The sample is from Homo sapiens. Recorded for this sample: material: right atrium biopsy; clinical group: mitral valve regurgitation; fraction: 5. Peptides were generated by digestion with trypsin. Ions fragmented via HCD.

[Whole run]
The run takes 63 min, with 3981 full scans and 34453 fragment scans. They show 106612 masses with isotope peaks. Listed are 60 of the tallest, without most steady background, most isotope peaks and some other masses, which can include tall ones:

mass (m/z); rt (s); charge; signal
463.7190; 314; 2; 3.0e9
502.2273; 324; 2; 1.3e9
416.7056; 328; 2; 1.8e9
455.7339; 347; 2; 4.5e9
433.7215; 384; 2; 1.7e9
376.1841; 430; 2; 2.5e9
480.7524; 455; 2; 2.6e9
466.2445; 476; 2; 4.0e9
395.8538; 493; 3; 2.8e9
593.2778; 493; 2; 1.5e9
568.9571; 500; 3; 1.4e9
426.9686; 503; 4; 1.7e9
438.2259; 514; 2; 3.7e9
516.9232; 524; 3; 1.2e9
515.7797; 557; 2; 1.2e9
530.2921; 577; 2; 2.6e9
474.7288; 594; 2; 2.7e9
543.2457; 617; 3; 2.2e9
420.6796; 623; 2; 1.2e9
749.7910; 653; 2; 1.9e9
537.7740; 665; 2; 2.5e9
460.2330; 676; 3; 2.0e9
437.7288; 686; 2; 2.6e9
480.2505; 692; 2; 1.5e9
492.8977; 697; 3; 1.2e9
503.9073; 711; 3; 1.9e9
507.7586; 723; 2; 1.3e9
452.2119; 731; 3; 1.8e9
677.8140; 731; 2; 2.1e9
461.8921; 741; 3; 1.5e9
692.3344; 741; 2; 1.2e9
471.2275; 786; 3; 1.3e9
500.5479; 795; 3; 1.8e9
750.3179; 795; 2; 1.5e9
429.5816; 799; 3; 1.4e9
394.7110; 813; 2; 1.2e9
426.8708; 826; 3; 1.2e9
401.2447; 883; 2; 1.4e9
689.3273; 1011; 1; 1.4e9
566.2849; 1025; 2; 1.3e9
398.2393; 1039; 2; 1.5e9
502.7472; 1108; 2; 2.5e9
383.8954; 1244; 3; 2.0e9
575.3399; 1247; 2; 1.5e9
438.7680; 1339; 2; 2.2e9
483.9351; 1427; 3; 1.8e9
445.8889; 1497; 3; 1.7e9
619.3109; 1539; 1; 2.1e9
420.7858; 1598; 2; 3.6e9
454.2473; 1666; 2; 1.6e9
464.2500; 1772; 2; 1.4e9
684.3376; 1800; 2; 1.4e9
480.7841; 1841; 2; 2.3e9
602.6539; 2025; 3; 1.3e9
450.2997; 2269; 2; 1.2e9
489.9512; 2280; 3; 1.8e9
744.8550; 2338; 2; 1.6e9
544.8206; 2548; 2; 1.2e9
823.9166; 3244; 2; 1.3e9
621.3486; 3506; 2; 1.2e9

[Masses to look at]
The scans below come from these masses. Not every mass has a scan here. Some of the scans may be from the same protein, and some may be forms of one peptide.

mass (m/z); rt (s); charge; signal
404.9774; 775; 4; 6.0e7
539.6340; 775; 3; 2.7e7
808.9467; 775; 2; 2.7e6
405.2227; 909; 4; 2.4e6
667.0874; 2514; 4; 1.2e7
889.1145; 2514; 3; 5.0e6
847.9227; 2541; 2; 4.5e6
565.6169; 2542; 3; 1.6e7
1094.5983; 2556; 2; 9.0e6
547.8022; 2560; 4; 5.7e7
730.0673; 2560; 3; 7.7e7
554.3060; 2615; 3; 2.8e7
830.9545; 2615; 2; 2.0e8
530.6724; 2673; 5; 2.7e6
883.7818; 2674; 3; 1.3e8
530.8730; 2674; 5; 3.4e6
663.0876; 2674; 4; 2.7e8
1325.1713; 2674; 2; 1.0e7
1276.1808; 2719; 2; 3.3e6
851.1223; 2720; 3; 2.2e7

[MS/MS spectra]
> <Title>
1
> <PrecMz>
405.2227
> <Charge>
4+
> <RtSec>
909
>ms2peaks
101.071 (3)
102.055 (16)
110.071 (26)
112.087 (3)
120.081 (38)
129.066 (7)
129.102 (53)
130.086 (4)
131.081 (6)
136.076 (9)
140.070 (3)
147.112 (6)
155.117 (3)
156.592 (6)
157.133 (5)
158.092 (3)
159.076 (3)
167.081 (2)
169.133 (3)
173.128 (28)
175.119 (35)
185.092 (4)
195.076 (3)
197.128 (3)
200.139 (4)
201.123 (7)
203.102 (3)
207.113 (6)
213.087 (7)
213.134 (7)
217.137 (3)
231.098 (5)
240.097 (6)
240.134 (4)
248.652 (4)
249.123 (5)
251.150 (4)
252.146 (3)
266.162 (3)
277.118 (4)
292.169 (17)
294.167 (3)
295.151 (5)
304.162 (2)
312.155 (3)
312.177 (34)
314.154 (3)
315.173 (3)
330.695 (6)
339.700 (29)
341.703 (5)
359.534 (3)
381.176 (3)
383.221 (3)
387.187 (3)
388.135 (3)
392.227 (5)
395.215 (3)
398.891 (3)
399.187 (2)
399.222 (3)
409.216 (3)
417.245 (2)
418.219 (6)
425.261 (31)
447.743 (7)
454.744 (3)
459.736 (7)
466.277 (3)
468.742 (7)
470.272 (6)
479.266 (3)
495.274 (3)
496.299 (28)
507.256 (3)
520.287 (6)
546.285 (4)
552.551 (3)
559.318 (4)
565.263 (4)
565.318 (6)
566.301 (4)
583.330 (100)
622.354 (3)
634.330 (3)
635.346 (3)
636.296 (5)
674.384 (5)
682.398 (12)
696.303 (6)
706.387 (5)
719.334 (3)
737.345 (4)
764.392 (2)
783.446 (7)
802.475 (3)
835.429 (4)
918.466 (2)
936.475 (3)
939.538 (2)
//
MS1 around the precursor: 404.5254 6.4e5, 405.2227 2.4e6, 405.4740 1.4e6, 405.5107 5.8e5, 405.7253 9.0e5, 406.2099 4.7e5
Match: AKKGSSFQ(+0.98)TVSALHR (prob. 98%)
Protein: Myosin-7 (MYH7, P12883)
Interpreted peaks:
y1	175.119
y2	312.177
y2++	156.592
y3	425.261
y3++	213.134
y4	496.299
y4++	248.652
y5	583.330
y5++	292.169
y6	682.398
y6++	341.703
y7	783.446
y7++	392.227
b2	200.139
b6	559.318
b7	706.387
b8	835.429
b8++	418.219
b9	936.475
b9++	468.742
y1-NH3	158.092
y2-H2O	294.167
y2-NH3	295.151
y5-H2O	565.318
y5-NH3	566.301
y7-H2O++	383.221
y8-H2O++	447.743
b8-H2O++	409.216
b9-H2O	918.466
b9-H2O++	459.736
internal-SA-CO	131.081
internal-SA	159.076
internal-TV-CO	173.128
internal-TV	201.123
internal-Q(+0.98)T-CO	203.102
internal-Q(+0.98)T-H2O	213.087
internal-Q(+0.98)T	231.098
internal-FQ(+0.98)-CO	249.123
internal-LH	251.150
internal-FQ(+0.98)	277.118
imm(H)	110.071
imm(R-NH3)	112.087
imm(F)	120.081

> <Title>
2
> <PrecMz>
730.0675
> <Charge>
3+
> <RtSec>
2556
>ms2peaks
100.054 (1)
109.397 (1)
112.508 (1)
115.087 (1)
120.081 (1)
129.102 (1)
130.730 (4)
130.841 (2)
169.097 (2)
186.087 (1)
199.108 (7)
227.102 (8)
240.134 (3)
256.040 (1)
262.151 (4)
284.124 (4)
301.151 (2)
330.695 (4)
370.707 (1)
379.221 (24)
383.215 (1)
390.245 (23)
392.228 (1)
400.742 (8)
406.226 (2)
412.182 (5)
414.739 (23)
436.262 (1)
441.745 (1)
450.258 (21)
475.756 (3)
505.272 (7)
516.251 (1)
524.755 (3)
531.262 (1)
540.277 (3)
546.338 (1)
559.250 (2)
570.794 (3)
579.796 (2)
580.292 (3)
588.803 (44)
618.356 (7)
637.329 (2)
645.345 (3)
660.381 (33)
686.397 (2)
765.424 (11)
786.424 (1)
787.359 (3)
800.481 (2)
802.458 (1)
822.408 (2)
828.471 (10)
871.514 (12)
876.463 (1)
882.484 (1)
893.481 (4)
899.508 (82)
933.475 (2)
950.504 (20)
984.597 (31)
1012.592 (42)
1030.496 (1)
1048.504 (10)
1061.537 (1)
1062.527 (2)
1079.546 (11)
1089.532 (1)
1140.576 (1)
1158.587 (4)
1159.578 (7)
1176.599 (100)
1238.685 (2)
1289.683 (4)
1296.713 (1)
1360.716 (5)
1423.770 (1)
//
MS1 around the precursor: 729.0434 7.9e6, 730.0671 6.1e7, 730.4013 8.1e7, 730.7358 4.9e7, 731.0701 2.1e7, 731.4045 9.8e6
Match: YRILNPAAIPEGQFIDSRK (prob. 99%)
Protein: Myosin-7 (MYH7, P12883)
Interpreted peaks:
y3	390.245
y4	505.272
y5	618.356
y6	765.424
y6++	383.215
y7	893.481
y8	950.504
y8++	475.756
y9	1079.546
y9++	540.277
y10	1176.599
y10++	588.803
y11	1289.683
y11++	645.345
y12	1360.716
b4	546.338
b5	660.381
b5++	330.695
b6++	379.221
b7	828.471
b7++	414.739
b8	899.508
b8++	450.258
b9	1012.592
b11	1238.685
b13	1423.770
y1-H2O	129.102
y7-NH3	876.463
y8-NH3	933.475
y9-H2O	1061.537
y9-NH3	1062.527
y10-H2O	1158.587
y10-NH3	1159.578
y10-H2O++	579.796
y10-NH3++	580.292
b6-NH3++	370.707
b7-NH3++	406.226
b8-NH3	882.484
b8-NH3++	441.745
a7	800.481
a8	871.514
a9	984.597
internal-PA	169.097
internal-GQ	186.087
internal-PE-CO	199.108
internal-PE	227.102
internal-PAA	240.134
internal-PEG	284.124
internal-PEGQ	412.182
internal-PEGQF	559.250
imm(F)	120.081

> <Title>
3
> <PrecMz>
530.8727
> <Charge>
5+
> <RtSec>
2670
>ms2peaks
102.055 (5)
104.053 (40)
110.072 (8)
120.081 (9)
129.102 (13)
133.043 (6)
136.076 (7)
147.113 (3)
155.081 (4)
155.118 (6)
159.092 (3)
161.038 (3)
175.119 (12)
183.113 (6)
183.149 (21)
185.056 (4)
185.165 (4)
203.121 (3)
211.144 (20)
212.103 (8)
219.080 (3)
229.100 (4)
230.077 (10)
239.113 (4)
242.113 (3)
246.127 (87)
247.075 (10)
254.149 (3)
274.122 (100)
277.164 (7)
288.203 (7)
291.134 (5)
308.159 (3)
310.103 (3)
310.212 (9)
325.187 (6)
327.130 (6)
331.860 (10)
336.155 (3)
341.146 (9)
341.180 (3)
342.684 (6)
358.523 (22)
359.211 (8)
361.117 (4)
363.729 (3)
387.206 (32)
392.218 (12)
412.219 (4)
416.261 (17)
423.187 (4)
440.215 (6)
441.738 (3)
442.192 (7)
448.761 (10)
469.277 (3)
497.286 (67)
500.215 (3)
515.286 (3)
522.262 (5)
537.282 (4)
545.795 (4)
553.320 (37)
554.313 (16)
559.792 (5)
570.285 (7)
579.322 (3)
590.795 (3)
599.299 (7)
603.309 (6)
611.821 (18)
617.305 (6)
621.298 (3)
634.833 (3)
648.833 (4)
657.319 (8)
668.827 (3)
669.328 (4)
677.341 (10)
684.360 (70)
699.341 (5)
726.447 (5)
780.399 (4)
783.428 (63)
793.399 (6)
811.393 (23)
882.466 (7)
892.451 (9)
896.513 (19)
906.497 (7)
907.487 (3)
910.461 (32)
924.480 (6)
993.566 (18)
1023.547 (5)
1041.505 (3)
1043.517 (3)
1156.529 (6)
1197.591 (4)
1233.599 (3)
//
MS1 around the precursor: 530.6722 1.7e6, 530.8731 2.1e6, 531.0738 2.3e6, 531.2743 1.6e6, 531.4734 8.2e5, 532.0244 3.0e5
Match: C(+57.02)IIPNETKSPGVMDNPLVMHQLR isolated at M+1 (prob. 99%)
Protein: Myosin-7 (MYH7, P12883)
Interpreted peaks:
y1	175.119
y2	288.203
y3	416.261
y4	553.320
y4++	277.164
y5	684.360
y5++	342.684
y6	783.428
y6++	392.218
y7	896.513
y7++	448.761
y8	993.566
y8++	497.286
y8+++	331.860
y9++	554.313
y10++	611.821
y11++	677.341
b2	274.122
b3	387.206
b9	1043.517
b9++	522.262
b11	1197.591
b11++	599.299
b12++	648.833
y9-NH3++	545.795
y10-NH3++	603.309
y11-NH3++	668.827
a1	133.043
a2	246.127
a3	359.211
internal-PG	155.081
internal-IP-CO	183.149
internal-IP	211.144
internal-PN	212.103
internal-MD-CO	219.080
internal-DN	230.077
internal-SPG	242.113
internal-MD	247.075
internal-PGV	254.149
internal-PLV	310.212
internal-IPN	325.187
internal-DNP	327.130
internal-PNE	341.146
internal-SPGV	341.180
internal-MDN	361.117
internal-DNPL	440.215
internal-PNET	442.192
internal-PGVMD	500.215
internal-PNETK	570.285
internal-PNETKS	657.319
imm(E)	102.055
imm(M)	104.053
imm(H)	110.072
y11-NH3++ iso1	669.328

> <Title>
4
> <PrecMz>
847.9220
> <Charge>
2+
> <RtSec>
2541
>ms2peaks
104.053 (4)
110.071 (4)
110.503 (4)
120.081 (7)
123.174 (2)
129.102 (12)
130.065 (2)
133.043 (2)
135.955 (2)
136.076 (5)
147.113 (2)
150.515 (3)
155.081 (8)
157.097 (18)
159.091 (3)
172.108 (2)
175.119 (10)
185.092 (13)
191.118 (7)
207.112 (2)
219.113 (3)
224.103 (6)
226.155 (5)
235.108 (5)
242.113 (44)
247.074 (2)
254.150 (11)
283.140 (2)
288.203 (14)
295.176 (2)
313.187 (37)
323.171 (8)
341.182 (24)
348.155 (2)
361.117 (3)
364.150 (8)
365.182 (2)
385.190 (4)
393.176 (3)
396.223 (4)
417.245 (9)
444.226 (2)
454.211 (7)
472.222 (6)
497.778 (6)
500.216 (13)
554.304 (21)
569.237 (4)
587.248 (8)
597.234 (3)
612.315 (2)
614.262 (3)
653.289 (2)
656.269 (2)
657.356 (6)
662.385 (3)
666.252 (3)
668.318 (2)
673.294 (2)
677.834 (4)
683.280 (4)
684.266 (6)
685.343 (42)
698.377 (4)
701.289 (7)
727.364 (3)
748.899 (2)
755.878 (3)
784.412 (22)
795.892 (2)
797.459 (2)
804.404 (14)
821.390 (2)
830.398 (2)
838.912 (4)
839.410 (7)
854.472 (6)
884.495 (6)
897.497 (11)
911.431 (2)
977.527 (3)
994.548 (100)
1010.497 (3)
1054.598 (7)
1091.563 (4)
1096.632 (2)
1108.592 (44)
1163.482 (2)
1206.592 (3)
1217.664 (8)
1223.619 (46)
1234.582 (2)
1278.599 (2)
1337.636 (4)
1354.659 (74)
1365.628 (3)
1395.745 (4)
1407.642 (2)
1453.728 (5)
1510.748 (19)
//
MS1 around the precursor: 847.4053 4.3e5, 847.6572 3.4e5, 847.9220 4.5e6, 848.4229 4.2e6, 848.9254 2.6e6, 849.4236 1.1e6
Match: SPGVMDNPLVMHQ(+0.98)LR (prob. 99%)
Protein: Myosin-7 (MYH7, P12883)
Interpreted peaks:
y1	175.119
y2	288.203
y3	417.245
y4	554.304
y5	685.343
y6	784.412
y7	897.497
y8	994.548
y8++	497.778
y9	1108.592
y10	1223.619
y10++	612.315
y11	1354.659
y11++	677.834
y12	1453.728
y12++	727.364
y13	1510.748
y13++	755.878
y14++	804.404
b2	185.092
b3	242.113
b4	341.182
b5	472.222
b6	587.248
b7	701.289
b9	911.431
b10	1010.497
b12	1278.599
b13	1407.642
y5-NH3	668.318
y8-NH3	977.527
y9-NH3	1091.563
y10-NH3	1206.592
y11-NH3	1337.636
y14-NH3++	795.892
b3-H2O	224.103
b4-H2O	323.171
b5-H2O	454.211
b6-H2O	569.237
b7-H2O	683.280
b7-NH3	684.266
a2	157.097
a4	313.187
a5	444.226
a7	673.294
precursor-H2O++	838.912
precursor-NH3++	839.410
internal-PG	155.081
internal-MD	247.074
internal-PGV	254.150
internal-MDN	361.117
internal-PGVM	385.190
internal-PGVMD	500.216
internal-PGVMDN	614.262
imm(M)	104.053
imm(H)	110.071

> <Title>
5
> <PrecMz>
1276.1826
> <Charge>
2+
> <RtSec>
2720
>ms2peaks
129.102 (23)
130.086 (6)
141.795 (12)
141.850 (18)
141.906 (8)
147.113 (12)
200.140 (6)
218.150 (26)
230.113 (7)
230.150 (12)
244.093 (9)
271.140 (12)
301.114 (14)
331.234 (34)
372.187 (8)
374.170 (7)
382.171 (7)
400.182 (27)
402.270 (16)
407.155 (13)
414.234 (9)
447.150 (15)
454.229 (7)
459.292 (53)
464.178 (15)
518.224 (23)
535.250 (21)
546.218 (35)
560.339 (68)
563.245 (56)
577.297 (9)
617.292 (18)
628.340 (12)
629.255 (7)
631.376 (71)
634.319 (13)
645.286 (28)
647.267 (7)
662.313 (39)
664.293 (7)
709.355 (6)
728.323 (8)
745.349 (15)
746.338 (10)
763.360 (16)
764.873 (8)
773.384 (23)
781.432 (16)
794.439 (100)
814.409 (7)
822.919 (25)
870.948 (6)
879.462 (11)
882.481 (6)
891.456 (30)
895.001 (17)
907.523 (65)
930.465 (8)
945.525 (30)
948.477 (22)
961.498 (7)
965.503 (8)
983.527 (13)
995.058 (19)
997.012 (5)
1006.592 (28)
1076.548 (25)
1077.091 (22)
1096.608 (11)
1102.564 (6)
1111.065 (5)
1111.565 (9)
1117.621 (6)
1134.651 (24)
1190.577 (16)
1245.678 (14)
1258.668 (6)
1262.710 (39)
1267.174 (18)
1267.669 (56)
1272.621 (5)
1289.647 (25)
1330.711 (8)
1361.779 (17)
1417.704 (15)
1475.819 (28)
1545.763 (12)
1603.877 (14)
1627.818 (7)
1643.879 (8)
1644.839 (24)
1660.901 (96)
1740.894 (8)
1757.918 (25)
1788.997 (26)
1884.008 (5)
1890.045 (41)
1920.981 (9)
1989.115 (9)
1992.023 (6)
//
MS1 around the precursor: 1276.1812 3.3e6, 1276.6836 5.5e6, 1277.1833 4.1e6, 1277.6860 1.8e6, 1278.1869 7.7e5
Match: VGNEYVTKGQNVQQVIYATGALAK (prob. 99%)
Protein: Myosin-7 (MYH7, P12883)
Interpreted peaks:
y1	147.113
y2	218.150
y3	331.234
y4	402.270
y5	459.292
y6	560.339
y7	631.376
y8	794.439
y9	907.523
y10	1006.592
y11	1134.651
y12	1262.710
y13	1361.779
y14	1475.819
y15	1603.877
y16	1660.901
y17	1788.997
y17++	895.001
y18	1890.045
y18++	945.525
y19	1989.115
y19++	995.058
b3	271.140
b4	400.182
b5	563.245
b6	662.313
b7	763.360
b8	891.456
b9	948.477
b11	1190.577
b12	1289.647
b13	1417.704
b13++	709.355
b14	1545.763
b14++	773.384
b15	1644.839
b15++	822.919
b16	1757.918
b16++	879.462
b17	1920.981
b18	1992.023
b21++	1111.065
y1-NH3	130.086
y2-H2O	200.140
y11-NH3	1117.621
y12-NH3	1245.678
y16-NH3	1643.879
b4-H2O	382.171
b5-NH3	546.218
b6-NH3	645.286
b7-H2O	745.349
b7-NH3	746.338
b9-H2O	930.465
b12-NH3	1272.621
b14-NH3++	764.873
b15-NH3	1627.818
b15-NH3++	814.409
b16-NH3	1740.894
b16-NH3++	870.948
a2	129.102
a4	372.187
a5	535.250
a6	634.319
precursor-H2O++	1267.174
precursor-NH3++	1267.669
internal-ATG	230.113
internal-TK	230.150
internal-NE	244.093
internal-GNE	301.114
internal-NEY	407.155
internal-GNEY	464.178
b21++ iso1	1111.565

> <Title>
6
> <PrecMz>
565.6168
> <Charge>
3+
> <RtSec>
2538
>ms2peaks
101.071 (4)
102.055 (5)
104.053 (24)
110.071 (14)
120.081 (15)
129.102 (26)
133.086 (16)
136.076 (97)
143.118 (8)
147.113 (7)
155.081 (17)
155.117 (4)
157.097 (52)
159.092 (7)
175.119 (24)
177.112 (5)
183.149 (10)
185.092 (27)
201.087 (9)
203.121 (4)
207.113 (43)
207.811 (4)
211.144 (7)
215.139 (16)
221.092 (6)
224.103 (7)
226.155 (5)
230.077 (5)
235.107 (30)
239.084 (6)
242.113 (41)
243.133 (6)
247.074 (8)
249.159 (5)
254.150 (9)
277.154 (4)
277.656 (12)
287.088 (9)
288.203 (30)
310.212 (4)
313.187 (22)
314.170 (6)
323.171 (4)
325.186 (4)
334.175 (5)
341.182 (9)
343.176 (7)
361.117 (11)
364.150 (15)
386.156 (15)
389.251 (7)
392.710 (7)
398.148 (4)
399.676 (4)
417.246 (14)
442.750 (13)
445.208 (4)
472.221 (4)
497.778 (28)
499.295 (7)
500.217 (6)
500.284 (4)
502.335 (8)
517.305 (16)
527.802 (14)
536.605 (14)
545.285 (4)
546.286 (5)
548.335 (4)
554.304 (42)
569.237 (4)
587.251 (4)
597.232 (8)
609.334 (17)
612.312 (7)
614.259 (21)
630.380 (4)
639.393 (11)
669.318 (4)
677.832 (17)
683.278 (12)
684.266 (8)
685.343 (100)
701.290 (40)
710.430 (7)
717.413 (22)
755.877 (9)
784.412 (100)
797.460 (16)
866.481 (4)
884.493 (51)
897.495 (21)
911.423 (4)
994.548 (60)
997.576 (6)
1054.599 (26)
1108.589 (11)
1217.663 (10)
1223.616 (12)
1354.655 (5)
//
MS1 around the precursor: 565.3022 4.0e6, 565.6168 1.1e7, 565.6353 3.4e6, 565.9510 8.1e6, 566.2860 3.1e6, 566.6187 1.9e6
The same neutral mass as scan 4, at another charge and at about the same time. Recurring here: that scan's y8, y8++, y9, y10, y10++, y11, y11++ and y13++.
Match: SPGVMDNPLVMHQ(+0.98)LR (prob. 99%)
Protein: Myosin-7 (MYH7, P12883)
Interpreted peaks:
y1	175.119
y2	288.203
y3	417.246
y4	554.304
y4++	277.656
y5	685.343
y5++	343.176
y6	784.412
y6++	392.710
y7	897.495
y8	994.548
y8++	497.778
y9	1108.589
y10	1223.616
y10++	612.312
y11	1354.655
y11++	677.832
y13++	755.877
y14+++	536.605
b2	185.092
b3	242.113
b4	341.182
b5	472.221
b6	587.251
b7	701.290
b9	911.423
y9-NH3++	546.286
y11-NH3++	669.318
b3-H2O	224.103
b4-H2O	323.171
b6-H2O	569.237
b7-H2O	683.278
b7-NH3	684.266
a2	157.097
a4	313.187
internal-PG	155.081
internal-PL-CO	183.149
internal-PL	211.144
internal-Q(+0.98)L-CO	215.139
internal-DN	230.077
internal-Q(+0.98)L	243.133
internal-MD	247.074
internal-PGV	254.150
internal-PLV	310.212
internal-NPL	325.186
internal-MDN	361.117
internal-MHQ(+0.98)	398.148
internal-PGVMD	500.217
internal-PGVMDN	614.259
imm(M)	104.053
imm(H)	110.071

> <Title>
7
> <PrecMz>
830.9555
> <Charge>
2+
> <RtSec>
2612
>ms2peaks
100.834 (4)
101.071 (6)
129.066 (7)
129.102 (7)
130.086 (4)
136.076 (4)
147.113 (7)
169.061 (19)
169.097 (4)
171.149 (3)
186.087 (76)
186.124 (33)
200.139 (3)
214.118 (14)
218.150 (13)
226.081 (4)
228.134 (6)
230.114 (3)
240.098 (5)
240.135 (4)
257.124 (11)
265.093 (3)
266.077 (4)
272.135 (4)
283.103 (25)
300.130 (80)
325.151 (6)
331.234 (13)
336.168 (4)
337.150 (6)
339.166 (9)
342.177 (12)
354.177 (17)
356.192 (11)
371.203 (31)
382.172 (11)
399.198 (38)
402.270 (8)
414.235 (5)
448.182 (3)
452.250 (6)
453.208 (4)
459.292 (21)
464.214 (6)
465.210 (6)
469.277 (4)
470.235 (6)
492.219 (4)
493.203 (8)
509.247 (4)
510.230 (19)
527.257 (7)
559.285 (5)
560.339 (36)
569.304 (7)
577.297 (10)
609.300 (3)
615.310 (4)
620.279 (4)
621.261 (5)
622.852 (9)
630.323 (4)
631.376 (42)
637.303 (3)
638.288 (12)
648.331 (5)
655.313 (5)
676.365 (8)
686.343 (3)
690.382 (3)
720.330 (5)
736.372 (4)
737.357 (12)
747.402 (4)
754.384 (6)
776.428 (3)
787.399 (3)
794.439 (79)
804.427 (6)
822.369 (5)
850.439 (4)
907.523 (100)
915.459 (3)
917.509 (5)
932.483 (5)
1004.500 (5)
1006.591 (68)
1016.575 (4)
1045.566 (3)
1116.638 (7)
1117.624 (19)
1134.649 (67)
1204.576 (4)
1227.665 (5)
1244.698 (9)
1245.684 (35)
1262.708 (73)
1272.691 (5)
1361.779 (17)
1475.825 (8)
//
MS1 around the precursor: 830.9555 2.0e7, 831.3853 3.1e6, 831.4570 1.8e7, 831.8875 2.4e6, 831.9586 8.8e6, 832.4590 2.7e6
Against scan 5, the neutral mass is about 890.45 Da lighter. Recurring here: that scan's y7, y8, y9, y10, y11, y12, y13 and y14. Moved by the same mass: that scan's b11 to 300.130 (b3 here), b12 to 399.198 (b4 here), b13 to 527.257 (b5 here), b14 to 655.313 (b6 here), b15 to 754.384 (b7 here).
Match: GQNVQQVIYATGALAK (prob. 99%)
Protein: Myosin-7 (MYH7, P12883)
Interpreted peaks:
y1	147.113
y2	218.150
y3	331.234
y4	402.270
y5	459.292
y6	560.339
y7	631.376
y8	794.439
y9	907.523
y10	1006.591
y11	1134.649
y12	1262.708
y13	1361.779
y14	1475.825
b2	186.087
b3	300.130
b4	399.198
b5	527.257
b6	655.313
b7	754.384
y1-H2O	129.102
y1-NH3	130.086
y2-H2O	200.139
y8-H2O	776.428
y11-H2O	1116.638
y11-NH3	1117.624
y12-H2O	1244.698
y12-NH3	1245.684
y12-H2O++	622.852
b2-NH3	169.061
b3-NH3	283.103
b4-NH3	382.172
b5-H2O	509.247
b5-NH3	510.230
b6-H2O	637.303
b6-NH3	638.288
b7-H2O	736.372
b7-NH3	737.357
b8-NH3	850.439
a3	272.135
a4	371.203
internal-GA	129.066
internal-NV-CO	186.124
internal-NV	214.118
internal-VQ	228.134
internal-ATG	230.114
internal-QQ	257.124
internal-QNV	342.177
internal-VQQ	356.192
internal-QQVI	469.277
internal-QNVQ	470.235
imm(Q)	101.071
imm(Y)	136.076
Likely interfering peptide: QAEEAEEQANTNLSK [z=2] - y6 676.365, y7 747.402, y9 1004.500, y11 1204.576

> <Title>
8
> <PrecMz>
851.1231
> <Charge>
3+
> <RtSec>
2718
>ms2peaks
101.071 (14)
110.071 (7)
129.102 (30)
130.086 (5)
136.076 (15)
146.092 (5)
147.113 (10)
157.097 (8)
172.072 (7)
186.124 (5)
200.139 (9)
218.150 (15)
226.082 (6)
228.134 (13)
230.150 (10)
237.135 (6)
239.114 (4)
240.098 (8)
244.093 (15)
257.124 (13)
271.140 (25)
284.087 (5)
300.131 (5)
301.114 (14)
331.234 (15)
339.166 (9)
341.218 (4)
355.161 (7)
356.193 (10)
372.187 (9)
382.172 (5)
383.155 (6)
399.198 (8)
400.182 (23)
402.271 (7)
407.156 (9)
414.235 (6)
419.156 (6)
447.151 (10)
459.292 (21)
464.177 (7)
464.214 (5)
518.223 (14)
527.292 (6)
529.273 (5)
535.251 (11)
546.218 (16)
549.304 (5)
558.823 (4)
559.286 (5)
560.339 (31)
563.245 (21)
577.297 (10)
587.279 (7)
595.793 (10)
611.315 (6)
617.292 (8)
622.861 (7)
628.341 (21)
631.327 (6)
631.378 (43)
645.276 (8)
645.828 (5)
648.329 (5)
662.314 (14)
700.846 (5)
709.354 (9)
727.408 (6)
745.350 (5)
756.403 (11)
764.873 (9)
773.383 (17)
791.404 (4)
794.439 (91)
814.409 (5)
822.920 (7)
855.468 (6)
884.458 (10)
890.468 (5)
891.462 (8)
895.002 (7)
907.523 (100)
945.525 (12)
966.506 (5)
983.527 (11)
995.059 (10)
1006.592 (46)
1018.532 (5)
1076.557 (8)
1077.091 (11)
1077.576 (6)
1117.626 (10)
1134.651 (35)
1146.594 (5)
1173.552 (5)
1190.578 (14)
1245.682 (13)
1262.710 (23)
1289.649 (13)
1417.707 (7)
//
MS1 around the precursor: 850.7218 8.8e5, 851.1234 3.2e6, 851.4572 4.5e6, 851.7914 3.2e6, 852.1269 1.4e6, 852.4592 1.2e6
Same neutral mass as scan 5, at another charge and at about the same time. Recurring here: that scan's y8, y9, y10, y11, y12, y17++, y18++ and y19++.
Match: VGNEYVTKGQNVQQVIYATGALAK (prob. 99%)
Protein: Myosin-7 (MYH7, P12883)
Interpreted peaks:
y1	147.113
y2	218.150
y3	331.234
y4	402.271
y5	459.292
y5++	230.150
y6	560.339
y7	631.378
y8	794.439
y9	907.523
y10	1006.592
y11	1134.651
y12	1262.710
y17++	895.002
y18++	945.525
y19++	995.059
b2	157.097
b3	271.140
b4	400.182
b5	563.245
b6	662.314
b8	891.462
b11	1190.578
b11++	595.793
b12	1289.649
b13	1417.707
b13++	709.354
b14++	773.383
b15++	822.920
y1-NH3	130.086
y2-H2O	200.139
y11-NH3	1117.626
y11-H2O++	558.823
y12-NH3	1245.682
b4-H2O	382.172
b4-NH3	383.155
b5-NH3	546.218
b7-H2O	745.350
b11-NH3	1173.552
b11-NH3++	587.279
b13-NH3++	700.846
b14-NH3++	764.873
b15-NH3++	814.409
a2	129.102
a4	372.187
a5	535.251
internal-GN	172.072
internal-KG	186.124
internal-NE-H2O	226.082
internal-VQ	228.134
internal-NE	244.093
internal-QQ	257.124
internal-GQN	300.131
internal-GNE	301.114
internal-QVI	341.218
internal-VQQ	356.193
internal-GQNV	399.198
internal-NEY	407.156
internal-GNEY	464.177
imm(Q)	101.071
imm(Y)	136.076

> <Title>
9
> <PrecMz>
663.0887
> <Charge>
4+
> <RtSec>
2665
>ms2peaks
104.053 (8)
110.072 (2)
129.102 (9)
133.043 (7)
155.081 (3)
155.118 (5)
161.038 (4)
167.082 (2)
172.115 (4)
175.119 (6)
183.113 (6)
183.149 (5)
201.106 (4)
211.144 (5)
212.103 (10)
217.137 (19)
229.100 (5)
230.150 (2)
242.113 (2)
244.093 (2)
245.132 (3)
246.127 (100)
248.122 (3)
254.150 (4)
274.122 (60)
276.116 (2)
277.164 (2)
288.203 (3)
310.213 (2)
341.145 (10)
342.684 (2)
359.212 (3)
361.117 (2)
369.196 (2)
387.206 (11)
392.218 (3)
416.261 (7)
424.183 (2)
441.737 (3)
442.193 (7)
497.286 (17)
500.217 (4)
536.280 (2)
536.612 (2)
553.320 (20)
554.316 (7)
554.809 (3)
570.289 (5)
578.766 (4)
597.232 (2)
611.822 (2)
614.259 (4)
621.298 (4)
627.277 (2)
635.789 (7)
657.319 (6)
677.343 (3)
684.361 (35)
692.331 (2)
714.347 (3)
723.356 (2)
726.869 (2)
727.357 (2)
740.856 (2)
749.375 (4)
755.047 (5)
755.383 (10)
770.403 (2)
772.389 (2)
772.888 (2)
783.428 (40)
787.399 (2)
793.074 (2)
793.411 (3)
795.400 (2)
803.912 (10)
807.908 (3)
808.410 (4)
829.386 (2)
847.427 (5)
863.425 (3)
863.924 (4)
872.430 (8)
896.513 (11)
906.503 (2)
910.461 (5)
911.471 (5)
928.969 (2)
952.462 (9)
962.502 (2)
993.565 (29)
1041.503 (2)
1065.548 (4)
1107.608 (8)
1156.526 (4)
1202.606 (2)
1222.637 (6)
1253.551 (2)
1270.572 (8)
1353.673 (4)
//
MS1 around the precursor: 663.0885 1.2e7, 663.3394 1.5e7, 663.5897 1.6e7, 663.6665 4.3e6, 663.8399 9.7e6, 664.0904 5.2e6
Match: C(+57.02)IIPNETKSPGVMDNPLVMHQLR (prob. 99%)
Protein: Myosin-7 (MYH7, P12883)
Interpreted peaks:
y1	175.119
y2	288.203
y3	416.261
y4	553.320
y4++	277.164
y5	684.361
y5++	342.684
y6	783.428
y6++	392.218
y7	896.513
y8	993.565
y8++	497.286
y9	1107.608
y10	1222.637
y10++	611.822
y11	1353.673
y11++	677.343
y12++	726.869
y13++	755.383
y14++	803.912
y14+++	536.280
y15++	847.427
y16++	911.471
y20+++	755.047
b2	274.122
b3	387.206
y14-NH3++	795.400
b3-H2O	369.196
a1	133.043
a2	246.127
a3	359.212
internal-PG	155.081
internal-IP-CO	183.149
internal-IP	211.144
internal-PN	212.103
internal-TK	230.150
internal-SPG	242.113
internal-NE	244.093
internal-PGV	254.150
internal-PLV	310.213
internal-PNE	341.145
internal-MDN	361.117
internal-PNET	442.193
internal-PGVMD	500.217
internal-PNETK	570.289
internal-PGVMDN	614.259
internal-PNETKS	657.319
imm(M)	104.053
imm(H)	110.072
y14+++ iso1	536.612

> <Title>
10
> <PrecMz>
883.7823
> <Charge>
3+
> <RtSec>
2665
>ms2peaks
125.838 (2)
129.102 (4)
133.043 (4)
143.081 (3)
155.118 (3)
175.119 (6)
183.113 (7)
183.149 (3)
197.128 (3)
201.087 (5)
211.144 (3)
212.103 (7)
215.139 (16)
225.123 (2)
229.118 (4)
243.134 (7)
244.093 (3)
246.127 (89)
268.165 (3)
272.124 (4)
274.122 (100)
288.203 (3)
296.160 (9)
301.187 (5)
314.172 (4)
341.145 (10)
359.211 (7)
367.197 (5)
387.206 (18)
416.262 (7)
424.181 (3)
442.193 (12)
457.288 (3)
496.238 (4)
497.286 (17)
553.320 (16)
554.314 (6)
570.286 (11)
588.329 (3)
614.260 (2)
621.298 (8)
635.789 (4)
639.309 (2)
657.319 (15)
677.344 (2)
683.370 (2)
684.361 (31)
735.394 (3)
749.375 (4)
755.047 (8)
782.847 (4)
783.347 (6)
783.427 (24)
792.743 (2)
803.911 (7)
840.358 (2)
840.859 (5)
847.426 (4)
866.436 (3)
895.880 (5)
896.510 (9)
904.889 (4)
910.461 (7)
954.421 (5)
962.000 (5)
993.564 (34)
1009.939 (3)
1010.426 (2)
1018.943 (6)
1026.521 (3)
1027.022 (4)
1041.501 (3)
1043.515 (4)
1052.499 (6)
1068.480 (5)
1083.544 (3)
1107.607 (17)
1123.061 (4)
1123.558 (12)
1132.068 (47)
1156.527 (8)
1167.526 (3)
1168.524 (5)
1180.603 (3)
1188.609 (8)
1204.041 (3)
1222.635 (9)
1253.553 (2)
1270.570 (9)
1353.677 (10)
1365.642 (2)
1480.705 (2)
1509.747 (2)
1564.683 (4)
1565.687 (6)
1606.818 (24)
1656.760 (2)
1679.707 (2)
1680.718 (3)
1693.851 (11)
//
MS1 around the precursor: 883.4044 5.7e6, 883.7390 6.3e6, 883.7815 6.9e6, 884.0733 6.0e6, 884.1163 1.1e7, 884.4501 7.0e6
The same neutral mass as scan 9, in a different charge state and at about the same time. Shared peaks include scan 9's y8++, y9, y10, y11, y11++, y14++, y15++ and y20+++.
Match: C(+57.02)IIPNETKSPGVMDNPLVMHQLR (prob. 99%)
Protein: Myosin-7 (MYH7, P12883)
Interpreted peaks:
y1	175.119
y2	288.203
y3	416.262
y4	553.320
y5	684.361
y6	783.427
y7	896.510
y8	993.564
y8++	497.286
y9	1107.607
y10	1222.635
y11	1353.677
y11++	677.344
y14	1606.818
y14++	803.911
y15	1693.851
y15++	847.426
y17++	962.000
y18++	1026.521
y19++	1083.544
y20++	1132.068
y20+++	755.047
y21++	1188.609
y21+++	792.743
b2	274.122
b3	387.206
b9	1043.515
b15	1656.760
y20-H2O++	1123.061
a1	133.043
a2	246.127
a3	359.211
internal-IP-CO	183.149
internal-IP	211.144
internal-PN	212.103
internal-NE	244.093
internal-PNE	341.145
internal-PNET	442.193
internal-PNETK	570.286
internal-PGVMDN	614.260
internal-PNETKS	657.319
y18++ iso1	1027.022
Likely interfering peptide: ELAAEVEVQDGPNEDGEMFMRPGK [z=3] - b2 243.134, y3 301.187, b3 314.172, y4 457.288, y5 588.329, y6 735.394, y7 866.436, y9 1052.499, y10 1167.526, y14 1564.683, y15 1679.707

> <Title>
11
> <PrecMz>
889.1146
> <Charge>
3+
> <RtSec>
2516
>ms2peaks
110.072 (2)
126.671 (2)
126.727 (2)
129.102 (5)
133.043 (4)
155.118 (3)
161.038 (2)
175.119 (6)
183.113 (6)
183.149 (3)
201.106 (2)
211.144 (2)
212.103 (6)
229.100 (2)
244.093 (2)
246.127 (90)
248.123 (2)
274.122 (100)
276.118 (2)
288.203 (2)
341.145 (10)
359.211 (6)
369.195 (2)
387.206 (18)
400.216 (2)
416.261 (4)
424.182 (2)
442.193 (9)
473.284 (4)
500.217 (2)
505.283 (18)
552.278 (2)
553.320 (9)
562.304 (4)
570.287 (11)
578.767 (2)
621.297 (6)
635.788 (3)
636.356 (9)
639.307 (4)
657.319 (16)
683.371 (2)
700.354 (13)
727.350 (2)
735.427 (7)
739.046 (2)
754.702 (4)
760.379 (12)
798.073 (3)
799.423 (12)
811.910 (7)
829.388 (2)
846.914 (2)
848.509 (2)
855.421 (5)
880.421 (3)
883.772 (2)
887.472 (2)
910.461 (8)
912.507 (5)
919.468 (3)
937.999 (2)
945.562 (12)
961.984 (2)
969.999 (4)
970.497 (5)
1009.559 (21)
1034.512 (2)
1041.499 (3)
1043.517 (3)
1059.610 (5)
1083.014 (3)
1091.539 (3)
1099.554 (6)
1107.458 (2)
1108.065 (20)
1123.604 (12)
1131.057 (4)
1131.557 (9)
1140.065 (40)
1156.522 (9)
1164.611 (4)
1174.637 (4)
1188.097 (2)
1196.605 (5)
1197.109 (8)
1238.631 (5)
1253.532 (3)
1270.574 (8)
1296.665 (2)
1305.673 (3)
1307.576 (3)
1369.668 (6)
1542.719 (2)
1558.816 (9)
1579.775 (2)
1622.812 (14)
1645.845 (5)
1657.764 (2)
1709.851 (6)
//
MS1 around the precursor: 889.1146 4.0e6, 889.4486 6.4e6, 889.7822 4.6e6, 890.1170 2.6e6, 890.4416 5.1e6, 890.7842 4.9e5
Relative to scan 9, this peptide measures about 16.00 Da heavier. The peaks in common include scan 9's b2, b3, y1, y2, y3 and y4. Shifted by that mass, divided by the ion's charge: scan 9's y5 to 700.354, y6 to 799.423, y6++ to 400.216, y7 to 912.507, y8 to 1009.559.
Match: C(+57.02)IIPNETKSPGVMDNPLVM(+15.99)HQLR (prob. 99%)
Protein: Myosin-7 (MYH7, P12883)
Interpreted peaks:
y1	175.119
y2	288.203
y3	416.261
y4	553.320
y5	700.354
y6	799.423
y6++	400.216
y7	912.507
y8	1009.559
y8++	505.283
y9	1123.604
y9++	562.304
y10	1238.631
y11	1369.668
y14	1622.812
y14++	811.910
y15	1709.851
y15++	855.421
y16++	919.468
y17++	969.999
y18++	1034.512
y19++	1091.539
y20++	1140.065
y20+++	760.379
y21++	1196.605
y21+++	798.073
b2	274.122
b3	387.206
b6	727.350
b9	1043.517
b12	1296.665
b14	1542.719
y5-CH4SO	636.356
y6-CH4SO	735.427
y7-CH4SO	848.509
y8-CH4SO	945.562
y8-CH4SO++	473.284
y9-CH4SO	1059.610
y10-CH4SO	1174.637
y11-CH4SO	1305.673
y14-CH4SO	1558.816
y15-CH4SO	1645.845
y15-NH3++	846.914
y16-CH4SO++	887.472
y16-H2O++	910.461
y17-CH4SO++	937.999
y20-CH4SO++	1108.065
y20-H2O++	1131.057
y20-NH3++	1131.557
y21-CH4SO++	1164.611
y21-NH3++	1188.097
b3-H2O	369.195
a1	133.043
a2	246.127
a3	359.211
internal-IP-CO	183.149
internal-IP	211.144
internal-PN	212.103
internal-NE	244.093
internal-PNE	341.145
internal-PNET	442.193
internal-PGVMD	500.217
internal-PNETK	570.287
internal-PNETKS	657.319
imm(H)	110.072
y17++ iso1	970.497
y21++ iso1	1197.109

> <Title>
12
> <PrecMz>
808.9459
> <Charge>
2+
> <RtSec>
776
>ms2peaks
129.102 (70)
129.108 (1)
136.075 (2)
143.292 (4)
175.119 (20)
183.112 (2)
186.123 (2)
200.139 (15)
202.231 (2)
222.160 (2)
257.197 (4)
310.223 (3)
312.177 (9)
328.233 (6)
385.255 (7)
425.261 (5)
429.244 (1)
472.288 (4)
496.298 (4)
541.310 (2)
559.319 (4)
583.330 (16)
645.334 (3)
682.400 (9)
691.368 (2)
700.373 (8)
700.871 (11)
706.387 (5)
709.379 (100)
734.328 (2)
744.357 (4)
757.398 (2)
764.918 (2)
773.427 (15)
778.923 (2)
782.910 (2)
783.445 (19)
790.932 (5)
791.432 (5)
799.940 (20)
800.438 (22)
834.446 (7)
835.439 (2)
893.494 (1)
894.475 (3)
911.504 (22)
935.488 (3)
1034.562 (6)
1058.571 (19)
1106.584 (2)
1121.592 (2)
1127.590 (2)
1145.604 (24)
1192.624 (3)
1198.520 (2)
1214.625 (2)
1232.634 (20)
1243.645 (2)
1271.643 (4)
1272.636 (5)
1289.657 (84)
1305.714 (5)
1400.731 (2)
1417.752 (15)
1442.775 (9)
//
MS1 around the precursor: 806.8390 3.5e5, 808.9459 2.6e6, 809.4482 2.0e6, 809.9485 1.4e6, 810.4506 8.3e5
Compared with scan 1, this peptide measures about 0.98 Da lighter. The peaks in common include that scan's b7, y1, y2, y3, y4, y5, y6 and y7. Moved by the same mass: that scan's b8 to 834.446, b9 to 935.488.
Match: AKKGSSFQTVSALHR (prob. 99%)
Protein: Myosin-7 (MYH7, P12883)
Interpreted peaks:
y1	175.119
y2	312.177
y3	425.261
y4	496.298
y5	583.330
y6	682.400
y7	783.445
y8	911.504
y9	1058.571
y10	1145.604
y11	1232.634
y12	1289.657
y12++	645.334
y13	1417.752
y13++	709.379
y14++	773.427
b2	200.139
b3	328.233
b4	385.255
b5	472.288
b6	559.319
b7	706.387
b8	834.446
b9	935.488
b10	1034.562
b11	1121.592
b12	1192.624
b13	1305.714
b14	1442.775
y8-H2O	893.494
y8-NH3	894.475
y10-H2O	1127.590
y11-H2O	1214.625
y12-H2O	1271.643
y12-NH3	1272.636
y13-NH3	1400.731
y13-H2O++	700.373
y13-NH3++	700.871
y14-NH3++	764.918
b2-NH3	183.112
b3-H2O	310.223
b6-H2O	541.310
precursor-H2O++	799.940
precursor-NH3++	800.438
internal-KG	186.123
internal-KK	257.197

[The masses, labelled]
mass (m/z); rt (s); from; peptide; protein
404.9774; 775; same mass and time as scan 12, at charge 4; AKKGSSFQTVSALHR; MYH7
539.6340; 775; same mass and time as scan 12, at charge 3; AKKGSSFQTVSALHR; MYH7
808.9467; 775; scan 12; AKKGSSFQTVSALHR; MYH7
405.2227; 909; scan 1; AKKGSSFQ(+0.98)TVSALHR; MYH7
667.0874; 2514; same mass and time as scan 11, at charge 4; C(+57.02)IIPNETKSPGVMDNPLVM(+15.99)HQLR; MYH7
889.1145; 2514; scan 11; C(+57.02)IIPNETKSPGVMDNPLVM(+15.99)HQLR; MYH7
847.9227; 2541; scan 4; SPGVMDNPLVMHQ(+0.98)LR; MYH7
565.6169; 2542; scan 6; SPGVMDNPLVMHQ(+0.98)LR; MYH7
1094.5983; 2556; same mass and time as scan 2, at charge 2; YRILNPAAIPEGQFIDSRK; MYH7
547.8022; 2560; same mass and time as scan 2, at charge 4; YRILNPAAIPEGQFIDSRK; MYH7
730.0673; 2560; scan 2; YRILNPAAIPEGQFIDSRK; MYH7
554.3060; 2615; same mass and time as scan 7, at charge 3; GQNVQQVIYATGALAK; MYH7
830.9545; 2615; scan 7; GQNVQQVIYATGALAK; MYH7
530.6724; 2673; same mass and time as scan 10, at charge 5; C(+57.02)IIPNETKSPGVMDNPLVMHQLR; MYH7
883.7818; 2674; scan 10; C(+57.02)IIPNETKSPGVMDNPLVMHQLR; MYH7
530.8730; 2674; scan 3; C(+57.02)IIPNETKSPGVMDNPLVMHQLR isolated at M+1; MYH7
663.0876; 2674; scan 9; C(+57.02)IIPNETKSPGVMDNPLVMHQLR; MYH7
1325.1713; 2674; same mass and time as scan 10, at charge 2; C(+57.02)IIPNETKSPGVMDNPLVMHQLR; MYH7
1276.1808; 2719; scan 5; VGNEYVTKGQNVQQVIYATGALAK; MYH7
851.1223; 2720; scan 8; VGNEYVTKGQNVQQVIYATGALAK; MYH7

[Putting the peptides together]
- Scans 1, 2, 3, 4, 5, 6, 7, 8, 9, 10, 11 and 12: 6 peptides of Myosin-7 (MYH7, P12883). These scans cover residues 406-429, 638-652, 672-694 and 722-740 of its 1935 residues.